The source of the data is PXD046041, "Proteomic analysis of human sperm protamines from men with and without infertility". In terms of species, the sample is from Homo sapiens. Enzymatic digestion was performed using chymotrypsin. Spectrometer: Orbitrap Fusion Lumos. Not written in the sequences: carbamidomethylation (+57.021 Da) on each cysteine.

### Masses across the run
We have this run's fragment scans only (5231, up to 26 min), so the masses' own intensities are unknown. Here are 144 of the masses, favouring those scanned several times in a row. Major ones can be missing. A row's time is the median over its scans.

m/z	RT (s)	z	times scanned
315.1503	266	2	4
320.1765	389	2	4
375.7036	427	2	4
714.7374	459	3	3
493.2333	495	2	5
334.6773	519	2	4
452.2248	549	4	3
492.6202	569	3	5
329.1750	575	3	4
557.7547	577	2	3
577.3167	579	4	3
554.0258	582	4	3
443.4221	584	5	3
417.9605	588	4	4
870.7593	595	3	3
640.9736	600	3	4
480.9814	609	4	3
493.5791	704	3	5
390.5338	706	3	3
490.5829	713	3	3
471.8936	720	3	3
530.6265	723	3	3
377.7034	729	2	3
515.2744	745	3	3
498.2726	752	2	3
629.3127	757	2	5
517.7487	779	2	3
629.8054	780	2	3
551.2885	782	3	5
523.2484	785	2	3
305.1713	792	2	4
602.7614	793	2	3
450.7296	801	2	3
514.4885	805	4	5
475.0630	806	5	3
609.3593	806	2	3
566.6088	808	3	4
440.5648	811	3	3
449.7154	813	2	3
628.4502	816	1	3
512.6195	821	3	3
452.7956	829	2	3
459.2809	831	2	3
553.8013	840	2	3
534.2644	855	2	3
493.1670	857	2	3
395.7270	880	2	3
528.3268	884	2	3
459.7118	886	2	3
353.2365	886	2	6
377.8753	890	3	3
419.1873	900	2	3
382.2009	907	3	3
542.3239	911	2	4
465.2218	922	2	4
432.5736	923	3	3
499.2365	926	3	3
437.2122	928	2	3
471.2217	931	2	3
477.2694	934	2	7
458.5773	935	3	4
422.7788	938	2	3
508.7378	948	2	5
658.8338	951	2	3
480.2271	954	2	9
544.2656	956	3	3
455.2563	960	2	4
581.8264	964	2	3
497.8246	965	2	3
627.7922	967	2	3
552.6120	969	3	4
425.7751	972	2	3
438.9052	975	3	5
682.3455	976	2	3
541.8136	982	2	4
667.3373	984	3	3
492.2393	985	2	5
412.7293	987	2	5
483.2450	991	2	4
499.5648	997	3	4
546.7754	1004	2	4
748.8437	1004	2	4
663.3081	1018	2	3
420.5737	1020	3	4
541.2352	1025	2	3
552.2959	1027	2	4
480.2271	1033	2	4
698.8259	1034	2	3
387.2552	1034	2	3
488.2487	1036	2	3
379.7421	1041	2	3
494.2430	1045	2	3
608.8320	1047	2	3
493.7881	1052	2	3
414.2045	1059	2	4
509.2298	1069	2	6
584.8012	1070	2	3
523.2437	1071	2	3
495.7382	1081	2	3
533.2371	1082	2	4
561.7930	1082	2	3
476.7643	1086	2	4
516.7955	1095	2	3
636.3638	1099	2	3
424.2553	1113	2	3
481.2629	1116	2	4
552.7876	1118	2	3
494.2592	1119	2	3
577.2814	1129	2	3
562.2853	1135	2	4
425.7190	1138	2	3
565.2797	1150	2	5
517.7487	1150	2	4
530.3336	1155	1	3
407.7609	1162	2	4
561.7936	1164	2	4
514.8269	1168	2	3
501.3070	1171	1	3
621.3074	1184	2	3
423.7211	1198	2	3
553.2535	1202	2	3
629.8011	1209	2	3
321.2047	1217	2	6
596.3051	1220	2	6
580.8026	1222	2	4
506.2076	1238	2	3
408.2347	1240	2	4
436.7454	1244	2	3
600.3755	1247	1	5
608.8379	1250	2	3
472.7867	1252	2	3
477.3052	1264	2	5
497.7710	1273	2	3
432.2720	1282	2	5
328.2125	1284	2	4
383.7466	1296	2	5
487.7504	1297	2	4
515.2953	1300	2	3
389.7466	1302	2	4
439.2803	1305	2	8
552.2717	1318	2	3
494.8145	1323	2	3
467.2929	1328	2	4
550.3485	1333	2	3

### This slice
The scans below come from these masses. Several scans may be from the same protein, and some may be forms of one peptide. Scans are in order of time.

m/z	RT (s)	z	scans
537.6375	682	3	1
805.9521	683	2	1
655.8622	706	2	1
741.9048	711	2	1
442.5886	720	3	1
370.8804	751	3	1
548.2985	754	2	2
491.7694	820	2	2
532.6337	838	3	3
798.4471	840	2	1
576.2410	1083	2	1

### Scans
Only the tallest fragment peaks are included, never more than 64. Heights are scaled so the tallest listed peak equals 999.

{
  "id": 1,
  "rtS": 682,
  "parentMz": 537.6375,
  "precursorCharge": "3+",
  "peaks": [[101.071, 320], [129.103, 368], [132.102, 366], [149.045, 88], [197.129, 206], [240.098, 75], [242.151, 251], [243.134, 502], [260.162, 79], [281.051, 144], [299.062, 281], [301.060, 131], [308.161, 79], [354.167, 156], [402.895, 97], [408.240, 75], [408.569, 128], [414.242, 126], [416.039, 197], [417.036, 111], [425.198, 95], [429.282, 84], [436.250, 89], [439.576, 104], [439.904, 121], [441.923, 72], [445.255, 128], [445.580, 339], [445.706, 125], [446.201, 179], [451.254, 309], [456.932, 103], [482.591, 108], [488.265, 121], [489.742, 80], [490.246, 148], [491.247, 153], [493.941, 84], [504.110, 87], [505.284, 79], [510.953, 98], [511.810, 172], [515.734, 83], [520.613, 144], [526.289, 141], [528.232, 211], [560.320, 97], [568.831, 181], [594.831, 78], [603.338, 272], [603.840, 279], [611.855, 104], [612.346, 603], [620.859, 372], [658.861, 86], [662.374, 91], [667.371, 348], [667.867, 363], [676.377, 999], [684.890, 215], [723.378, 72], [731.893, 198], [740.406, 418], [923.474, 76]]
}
Annotated peaks:
676.377 → b13^2+
612.346 → b12^2+
243.134 → y2-NH3
740.406 → b14^2+
132.102 → y1
667.867 → b13-NH3^2+
667.371 → b13-H2O^2+
101.071 → imm(Q)
603.840 → b12-NH3^2+
603.338 → b12-H2O^2+
242.151 → y2-H2O
731.893 → b14-NH3^2+
568.831 → b11^2+
511.810 → b9^2+
560.320 → b11-NH3^2+
429.282 → b4
260.162 → y2
ID: KATKSKQHLGGSQQL (confidence 90%)

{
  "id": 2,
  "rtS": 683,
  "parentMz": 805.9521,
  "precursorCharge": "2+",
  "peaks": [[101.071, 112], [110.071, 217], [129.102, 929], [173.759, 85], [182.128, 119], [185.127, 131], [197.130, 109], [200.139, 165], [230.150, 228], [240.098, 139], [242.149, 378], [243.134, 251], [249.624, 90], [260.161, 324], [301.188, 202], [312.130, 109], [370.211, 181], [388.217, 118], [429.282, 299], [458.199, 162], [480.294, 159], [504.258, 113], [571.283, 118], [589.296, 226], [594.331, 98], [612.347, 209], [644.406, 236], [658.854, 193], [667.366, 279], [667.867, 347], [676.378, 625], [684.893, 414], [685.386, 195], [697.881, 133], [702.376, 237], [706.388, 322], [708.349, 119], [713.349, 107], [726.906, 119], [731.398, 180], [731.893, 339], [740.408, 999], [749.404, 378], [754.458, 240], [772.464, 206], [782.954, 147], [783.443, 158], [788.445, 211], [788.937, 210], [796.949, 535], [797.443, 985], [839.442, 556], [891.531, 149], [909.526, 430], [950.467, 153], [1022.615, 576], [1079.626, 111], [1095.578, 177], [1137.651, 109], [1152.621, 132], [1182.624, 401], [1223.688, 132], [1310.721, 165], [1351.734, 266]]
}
Same neutral mass as scan 1, in a different charge state and at about the same time. Shared peaks include scan 1's b4, b12^2+, b13^2+, b14^2+ and y2.
Annotated peaks:
740.408 → b14^2+
797.443 → precursor-NH3^2+
676.378 → b13^2+
1022.615 → b9
839.442 → y8
796.949 → precursor-H2O^2+
909.526 → b8
1182.624 → y11
242.149 → y2-H2O
667.867 → b13-NH3^2+
731.893 → b14-NH3^2+
260.161 → y2
706.388 → y13^2+
429.282 → b4
667.366 → b13-H2O^2+
1351.734 → b13
243.134 → y2-NH3
754.458 → b7-H2O
702.376 → y7
644.406 → b6
230.150 → int TK
589.296 → y6
110.071 → imm(H)
612.347 → b12^2+
772.464 → b7
301.188 → b3
370.211 → y3-H2O
731.398 → b14-H2O^2+
1095.578 → y10
200.139 → b2
1310.721 → y12
950.467 → y9-NH3
891.531 → b8-H2O
697.881 → y13-NH3^2+
1223.688 → b12
182.128 → b2-H2O
571.283 → y6-H2O
388.217 → y3
101.071 → imm(Q)
1079.626 → b10
ID: KATKSKQHLGGSQQL (confidence 99%)

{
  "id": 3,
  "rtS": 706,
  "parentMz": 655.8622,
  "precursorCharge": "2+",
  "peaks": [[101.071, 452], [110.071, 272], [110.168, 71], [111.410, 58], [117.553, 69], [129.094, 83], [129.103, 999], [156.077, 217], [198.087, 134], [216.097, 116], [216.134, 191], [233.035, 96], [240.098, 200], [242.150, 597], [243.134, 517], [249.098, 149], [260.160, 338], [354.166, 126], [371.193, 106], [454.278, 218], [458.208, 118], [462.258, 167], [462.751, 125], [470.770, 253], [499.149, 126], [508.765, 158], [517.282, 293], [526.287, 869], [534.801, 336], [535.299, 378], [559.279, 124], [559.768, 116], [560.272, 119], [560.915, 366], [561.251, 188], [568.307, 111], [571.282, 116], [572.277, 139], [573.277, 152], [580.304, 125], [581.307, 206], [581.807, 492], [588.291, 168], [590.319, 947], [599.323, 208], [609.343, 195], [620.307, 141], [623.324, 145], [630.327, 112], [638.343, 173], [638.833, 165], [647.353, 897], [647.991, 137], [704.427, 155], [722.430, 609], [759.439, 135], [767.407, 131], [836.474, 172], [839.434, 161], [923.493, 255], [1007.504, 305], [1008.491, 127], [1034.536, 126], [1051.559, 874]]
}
Compared with scan 2, the neutral mass is about 300.18 Da lighter. The peaks in common include that scan's y2 and y8. Shifted by that mass, divided by the ion's charge: that scan's b8 to 609.343 (b5 here), b9 to 722.430 (b6 here), b12 to 923.493 (b9 here), b12^2+ to 462.258 (b9^2+ here), b13 to 1051.559 (b10 here).
Annotated peaks:
590.319 → b11^2+
647.353 → precursor-NH3^2+
1051.559 → b10
526.287 → b10^2+
722.430 → b6
242.150 → y2-H2O
243.134 → y2-NH3
581.807 → b11-NH3^2+
101.071 → imm(Q)
260.160 → y2
517.282 → b10-H2O^2+
110.071 → imm(H)
923.493 → b9
454.278 → b4-H2O
581.307 → b11-H2O^2+
609.343 → b5
216.134 → b2
836.474 → b8
462.258 → b9^2+
839.434 → y8
704.427 → b6-H2O
572.277 → y6-NH3
198.087 → int SQ-H2O
1034.536 → b10-NH3
571.282 → y6-H2O
216.097 → int SQ
371.193 → y3-NH3
ID: KSKQHLGGSQQL (confidence 99%)

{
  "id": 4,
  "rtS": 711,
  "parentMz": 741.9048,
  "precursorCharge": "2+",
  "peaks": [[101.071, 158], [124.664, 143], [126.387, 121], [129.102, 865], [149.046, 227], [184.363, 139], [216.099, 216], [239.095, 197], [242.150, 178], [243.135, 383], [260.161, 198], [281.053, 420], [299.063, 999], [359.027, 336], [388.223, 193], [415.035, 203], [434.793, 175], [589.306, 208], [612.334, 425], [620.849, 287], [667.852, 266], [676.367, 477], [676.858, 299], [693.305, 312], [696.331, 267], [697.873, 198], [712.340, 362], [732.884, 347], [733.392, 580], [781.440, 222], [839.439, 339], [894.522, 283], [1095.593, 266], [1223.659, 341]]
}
Compared with scan 2, this peptide measures about 128.09 Da lighter. Shared peaks include scan 2's y2, y6 and y8. Shifted by that mass, divided by the ion's charge: scan 2's b8 to 781.440 (b7 here), b9 to 894.522 (b8 here), b12 to 1095.593 (b11 here), b13 to 1223.659 (b12 here), b13^2+ to 612.334 (b12^2+ here).
Annotated peaks:
733.392 → precursor-NH3^2+
676.367 → b13^2+
612.334 → b12^2+
243.135 → y2-NH3
1223.659 → b12
839.439 → y8
894.522 → b8
667.852 → b13-NH3^2+
1095.593 → b11
781.440 → b7
216.099 → int SQ
589.306 → y6
697.873 → y13-NH3^2+
260.161 → y2
388.223 → b4
101.071 → imm(Q)
ID: ATKSKQHLGGSQQL (confidence 99%)

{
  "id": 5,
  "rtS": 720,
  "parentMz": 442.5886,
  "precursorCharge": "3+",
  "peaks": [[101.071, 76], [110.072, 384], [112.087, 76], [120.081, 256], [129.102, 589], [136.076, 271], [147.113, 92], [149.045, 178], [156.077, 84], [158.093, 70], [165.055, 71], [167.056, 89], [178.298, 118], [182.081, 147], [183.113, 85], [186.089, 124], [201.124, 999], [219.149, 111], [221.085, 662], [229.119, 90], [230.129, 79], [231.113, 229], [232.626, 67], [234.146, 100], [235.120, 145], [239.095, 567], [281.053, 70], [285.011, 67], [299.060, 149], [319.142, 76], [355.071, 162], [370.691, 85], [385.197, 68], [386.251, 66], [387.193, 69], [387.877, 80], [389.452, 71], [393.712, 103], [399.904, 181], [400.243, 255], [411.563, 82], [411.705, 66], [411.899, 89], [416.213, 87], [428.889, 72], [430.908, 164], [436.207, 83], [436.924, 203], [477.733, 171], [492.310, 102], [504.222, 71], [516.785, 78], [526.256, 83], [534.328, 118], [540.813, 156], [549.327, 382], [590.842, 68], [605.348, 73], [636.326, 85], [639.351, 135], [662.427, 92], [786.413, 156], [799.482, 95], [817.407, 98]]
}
Annotated peaks:
201.124 → a2
129.102 → y1-H2O
110.072 → imm(H)
549.327 → y10^2+
400.243 → y7^2+
540.813 → y10-NH3^2+
534.328 → y5
492.310 → y9^2+
234.146 → y2
799.482 → y7
662.427 → y6
147.113 → y1
229.119 → b2
ID: DLNALHKATKSK (confidence 99%)

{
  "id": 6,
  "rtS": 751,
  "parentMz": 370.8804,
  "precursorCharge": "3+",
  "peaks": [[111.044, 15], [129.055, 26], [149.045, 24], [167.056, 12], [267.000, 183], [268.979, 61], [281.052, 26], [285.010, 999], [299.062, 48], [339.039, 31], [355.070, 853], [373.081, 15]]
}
Annotated peaks: no assignments
ID: none found

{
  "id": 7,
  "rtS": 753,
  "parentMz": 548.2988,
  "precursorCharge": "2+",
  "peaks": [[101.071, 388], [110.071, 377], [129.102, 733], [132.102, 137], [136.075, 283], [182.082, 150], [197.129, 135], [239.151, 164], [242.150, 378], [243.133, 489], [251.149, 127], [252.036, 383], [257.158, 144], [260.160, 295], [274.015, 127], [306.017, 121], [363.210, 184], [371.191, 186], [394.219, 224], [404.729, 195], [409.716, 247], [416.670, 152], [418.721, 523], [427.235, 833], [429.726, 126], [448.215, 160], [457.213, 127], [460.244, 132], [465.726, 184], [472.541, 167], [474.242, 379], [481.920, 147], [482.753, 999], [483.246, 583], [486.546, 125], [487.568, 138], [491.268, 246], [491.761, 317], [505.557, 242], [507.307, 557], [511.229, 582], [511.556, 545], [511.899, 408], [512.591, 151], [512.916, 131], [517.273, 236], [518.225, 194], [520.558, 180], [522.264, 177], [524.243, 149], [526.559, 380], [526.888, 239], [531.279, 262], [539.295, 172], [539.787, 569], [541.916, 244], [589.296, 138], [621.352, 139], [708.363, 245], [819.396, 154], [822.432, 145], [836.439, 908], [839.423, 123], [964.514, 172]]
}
Relative to scan 3, the neutral mass is about 215.13 Da lighter. The peaks in common include that scan's y2 and y8. Shifted by that mass, divided by the ion's charge: scan 3's b5 to 394.219 (b3 here), b6 to 507.307 (b4 here), b8 to 621.352 (b6 here), b10 to 836.439 (b8 here), b10^2+ to 418.721 (b8^2+ here).
Annotated peaks:
482.753 → b9^2+
836.439 → b8
539.787 → precursor-NH3^2+
507.307 → b4
418.721 → b8^2+
243.133 → y2-NH3
101.071 → imm(Q)
474.242 → b9-NH3^2+
242.150 → y2-H2O
110.071 → imm(H)
260.160 → y2
409.716 → b8-H2O^2+
394.219 → b3
371.191 → y3-NH3
964.514 → b9
539.295 → precursor-H2O^2+
239.151 → b2-H2O
819.396 → b8-NH3
257.158 → b2
621.352 → b6
589.296 → y6
132.102 → y1
839.423 → y8
ID: KQHLGGSQQL (confidence 99%)

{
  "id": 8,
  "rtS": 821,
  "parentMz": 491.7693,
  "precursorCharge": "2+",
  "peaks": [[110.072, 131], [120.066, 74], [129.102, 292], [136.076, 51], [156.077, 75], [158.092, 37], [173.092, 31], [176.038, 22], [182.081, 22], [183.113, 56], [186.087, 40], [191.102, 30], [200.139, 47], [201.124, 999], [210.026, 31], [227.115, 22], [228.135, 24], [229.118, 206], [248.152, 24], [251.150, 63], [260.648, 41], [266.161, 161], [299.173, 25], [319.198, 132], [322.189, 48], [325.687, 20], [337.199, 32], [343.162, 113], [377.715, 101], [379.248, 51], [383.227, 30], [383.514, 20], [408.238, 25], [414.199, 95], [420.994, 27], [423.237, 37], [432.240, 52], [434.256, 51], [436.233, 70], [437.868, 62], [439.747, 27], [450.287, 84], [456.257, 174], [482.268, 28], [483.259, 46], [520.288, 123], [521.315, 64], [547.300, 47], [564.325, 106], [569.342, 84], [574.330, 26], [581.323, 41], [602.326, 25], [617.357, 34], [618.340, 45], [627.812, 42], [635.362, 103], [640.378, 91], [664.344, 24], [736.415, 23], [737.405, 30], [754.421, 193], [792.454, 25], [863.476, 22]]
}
Against scan 5, this peptide measures about 343.22 Da lighter. Recurring here: that scan's b2. Moved by the same mass, divided by the ion's charge: that scan's y5 to 191.102 (y2 here), y7 to 456.257 (y4 here), y10^2+ to 377.715 (y7^2+ here).
Annotated peaks:
201.124 → a2
229.118 → b2
754.421 → y7
456.257 → y4
266.161 → int HK
319.198 → y3
110.072 → imm(H)
343.162 → b3
377.715 → y7^2+
414.199 → b4
640.378 → y6
569.342 → y5
120.066 → y1
436.233 → int NALH
251.150 → int LH
432.240 → b8^2+
379.248 → int LHK
434.256 → y8^2+
322.189 → int ALH
200.139 → int KA
483.259 → precursor-NH3^2+
186.087 → int NA
158.092 → int NA-CO
423.237 → b8-H2O^2+
337.199 → int HKA
173.092 → y2-H2O
191.102 → y2
299.173 → int LNA
664.344 → b6
228.135 → int LN
736.415 → y7-H2O
863.476 → b8
ID: DLNALHKAT (confidence 99%)

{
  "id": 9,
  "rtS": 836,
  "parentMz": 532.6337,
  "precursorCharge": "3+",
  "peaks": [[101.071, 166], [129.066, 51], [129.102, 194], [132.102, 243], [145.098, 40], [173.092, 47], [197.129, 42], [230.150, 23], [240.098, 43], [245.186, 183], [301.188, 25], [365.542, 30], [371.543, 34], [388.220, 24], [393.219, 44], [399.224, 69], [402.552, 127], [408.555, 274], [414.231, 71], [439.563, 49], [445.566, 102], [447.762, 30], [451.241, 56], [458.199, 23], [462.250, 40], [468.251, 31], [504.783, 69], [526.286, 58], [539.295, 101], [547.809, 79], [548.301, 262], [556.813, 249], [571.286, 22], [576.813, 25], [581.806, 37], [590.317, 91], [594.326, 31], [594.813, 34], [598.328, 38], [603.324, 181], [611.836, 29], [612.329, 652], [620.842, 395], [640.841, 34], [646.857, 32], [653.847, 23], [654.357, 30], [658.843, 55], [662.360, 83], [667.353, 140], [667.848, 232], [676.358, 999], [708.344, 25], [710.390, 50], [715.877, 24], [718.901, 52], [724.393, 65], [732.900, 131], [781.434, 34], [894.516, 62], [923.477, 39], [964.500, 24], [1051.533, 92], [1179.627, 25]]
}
Against scan 4, this peptide measures about 113.08 Da heavier. Shared peaks include that scan's b4, b7, b8, b12^2+ and b13^2+.
Annotated peaks:
676.358 → b13^2+
612.329 → b12^2+
548.301 → b11^2+
132.102 → y1
667.848 → b13-NH3^2+
245.186 → y2
603.324 → b12-H2O^2+
101.071 → imm(Q)
667.353 → b13-H2O^2+
732.900 → b14^2+
539.295 → b11-H2O^2+
504.783 → b10^2+
724.393 → b14-NH3^2+
894.516 → b8
173.092 → b2
145.098 → a2
781.434 → b7
468.251 → y9-NH3^2+
447.762 → b8^2+
301.188 → b3
388.220 → b4
230.150 → int TK
ID: ATKSKQHLGGSQQLL (confidence 99%)

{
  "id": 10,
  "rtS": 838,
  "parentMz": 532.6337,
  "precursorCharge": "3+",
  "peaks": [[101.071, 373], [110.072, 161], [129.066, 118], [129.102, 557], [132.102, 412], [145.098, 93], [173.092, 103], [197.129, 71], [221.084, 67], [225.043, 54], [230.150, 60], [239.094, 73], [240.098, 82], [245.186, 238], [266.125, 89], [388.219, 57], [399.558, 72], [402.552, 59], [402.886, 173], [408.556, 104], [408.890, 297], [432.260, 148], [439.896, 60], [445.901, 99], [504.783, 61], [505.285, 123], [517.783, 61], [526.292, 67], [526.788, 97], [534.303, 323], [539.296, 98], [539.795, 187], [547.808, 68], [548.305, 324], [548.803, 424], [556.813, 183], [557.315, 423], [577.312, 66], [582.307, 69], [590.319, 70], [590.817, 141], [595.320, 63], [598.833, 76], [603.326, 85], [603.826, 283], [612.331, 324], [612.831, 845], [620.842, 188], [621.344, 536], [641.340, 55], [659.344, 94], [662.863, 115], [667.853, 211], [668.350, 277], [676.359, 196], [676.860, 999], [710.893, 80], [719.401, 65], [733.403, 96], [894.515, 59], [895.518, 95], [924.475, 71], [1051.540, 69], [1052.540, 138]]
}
The same precursor as scan 9 and at about the same time. The peaks in common include that scan's b4, b8, b10^2+, b11^2+, b12^2+, b13^2+, y1 and y2.
Annotated peaks:
548.803 → b11^2+ 13C
132.102 → y1
101.071 → imm(Q)
548.305 → b11^2+
612.331 → b12^2+
668.350 → b13-NH3^2+ 13C
245.186 → y2
667.853 → b13-NH3^2+
676.359 → b13^2+
110.072 → imm(H)
173.092 → b2
539.296 → b11-H2O^2+
145.098 → a2
603.326 → b12-H2O^2+
504.783 → b10^2+
894.515 → b8
388.219 → b4
ID: ATKSKQHLGGSQQLL (confidence 99%)

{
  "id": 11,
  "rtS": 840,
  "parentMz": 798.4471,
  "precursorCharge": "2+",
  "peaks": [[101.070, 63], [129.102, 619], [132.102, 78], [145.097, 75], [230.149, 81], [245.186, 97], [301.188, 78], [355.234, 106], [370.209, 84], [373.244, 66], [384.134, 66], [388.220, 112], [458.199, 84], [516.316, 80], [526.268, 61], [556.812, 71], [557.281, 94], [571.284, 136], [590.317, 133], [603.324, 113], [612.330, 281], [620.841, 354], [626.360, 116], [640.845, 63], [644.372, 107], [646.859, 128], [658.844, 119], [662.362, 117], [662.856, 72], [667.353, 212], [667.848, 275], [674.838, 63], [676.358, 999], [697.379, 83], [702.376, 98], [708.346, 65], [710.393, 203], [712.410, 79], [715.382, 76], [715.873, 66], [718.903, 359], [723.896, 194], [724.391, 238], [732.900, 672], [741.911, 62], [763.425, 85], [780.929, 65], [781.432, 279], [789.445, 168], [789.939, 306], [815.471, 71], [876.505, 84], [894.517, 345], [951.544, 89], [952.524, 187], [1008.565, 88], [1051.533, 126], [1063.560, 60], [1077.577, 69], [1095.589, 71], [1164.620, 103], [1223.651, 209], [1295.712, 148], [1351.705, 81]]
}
Same neutral mass as scan 9, at another charge and at about the same time. The peaks in common include that scan's b4, b7, b8, b12^2+, b13^2+, b14^2+, y1 and y2.
Annotated peaks:
676.358 → b13^2+
732.900 → b14^2+
894.517 → b8
789.939 → precursor-NH3^2+
612.330 → b12^2+
781.432 → b7
667.848 → b13-NH3^2+
724.391 → b14-NH3^2+
667.353 → b13-H2O^2+
1223.651 → b12
723.896 → b14-H2O^2+
952.524 → y9
789.445 → precursor-H2O^2+
1295.712 → y12
626.360 → b6-H2O
603.324 → b12-H2O^2+
388.220 → b4
644.372 → b6
355.234 → y3-H2O
702.376 → y7
245.186 → y2
951.544 → b9
1008.565 → b10
763.425 → b7-H2O
876.505 → b8-H2O
370.209 → b4-H2O
230.149 → int TK
1351.705 → b13
516.316 → b5
712.410 → y13^2+
132.102 → y1
301.188 → b3
145.097 → a2
815.471 → y8
1095.589 → b11
1077.577 → b11-H2O
373.244 → y3
101.070 → imm(Q)
1063.560 → y10-NH3
ID: ATKSKQHLGGSQQLL (confidence 99%)

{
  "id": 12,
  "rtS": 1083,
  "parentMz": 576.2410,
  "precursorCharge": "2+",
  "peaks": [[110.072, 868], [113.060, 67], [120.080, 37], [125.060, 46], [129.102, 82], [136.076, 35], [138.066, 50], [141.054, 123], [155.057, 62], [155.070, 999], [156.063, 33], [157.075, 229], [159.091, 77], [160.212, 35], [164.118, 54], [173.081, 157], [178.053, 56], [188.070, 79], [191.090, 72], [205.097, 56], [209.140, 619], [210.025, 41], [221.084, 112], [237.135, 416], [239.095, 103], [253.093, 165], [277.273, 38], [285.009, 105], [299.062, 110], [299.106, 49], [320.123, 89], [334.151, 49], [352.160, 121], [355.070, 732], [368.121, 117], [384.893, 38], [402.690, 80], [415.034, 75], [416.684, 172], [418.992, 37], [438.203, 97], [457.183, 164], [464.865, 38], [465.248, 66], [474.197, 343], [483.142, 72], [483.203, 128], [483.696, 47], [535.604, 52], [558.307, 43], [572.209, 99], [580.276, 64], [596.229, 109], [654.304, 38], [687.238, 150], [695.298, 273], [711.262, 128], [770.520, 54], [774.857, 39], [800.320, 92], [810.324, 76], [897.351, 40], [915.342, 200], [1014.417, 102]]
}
Annotated peaks:
110.072 → imm(H)
209.140 → a2
237.135 → b2
474.197 → b8^2+
695.298 → b6
915.342 → y7
416.684 → b7^2+
253.093 → int DH
457.183 → y3
687.238 → y5
352.160 → b3
368.121 → int N[+0.9840]DH
1014.417 → y8
572.209 → y4
800.320 → y6
320.123 → y2
159.091 → imm(W)
465.248 → b4
580.276 → b5
205.097 → y1
334.151 → b3-H2O
ID: HVDIN[+0.9840]DHDW (confidence 99%)

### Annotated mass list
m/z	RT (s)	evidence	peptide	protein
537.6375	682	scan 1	KATKSKQHLGGSQQL	SEMG2
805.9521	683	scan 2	KATKSKQHLGGSQQL	SEMG2
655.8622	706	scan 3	KSKQHLGGSQQL	SEMG2
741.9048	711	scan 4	ATKSKQHLGGSQQL	SEMG2
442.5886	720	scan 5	DLNALHKATKSK	SEMG2
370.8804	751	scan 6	unlabelled	-
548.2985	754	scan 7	KQHLGGSQQL	SEMG2
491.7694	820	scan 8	DLNALHKAT	SEMG2
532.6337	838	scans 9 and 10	ATKSKQHLGGSQQLL	SEMG2
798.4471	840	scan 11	ATKSKQHLGGSQQLL	SEMG2
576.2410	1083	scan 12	HVDIN[+0.9840]DHDW	SEMG2

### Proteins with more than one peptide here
- Scans 1, 2, 3, 4, 5, 7, 8, 9, 10, 11 and 12: 8 peptides of Semenogelin-2 (SEMG2, Q02383). These scans cover residues 70-78 and 86-107 of its 582 residues.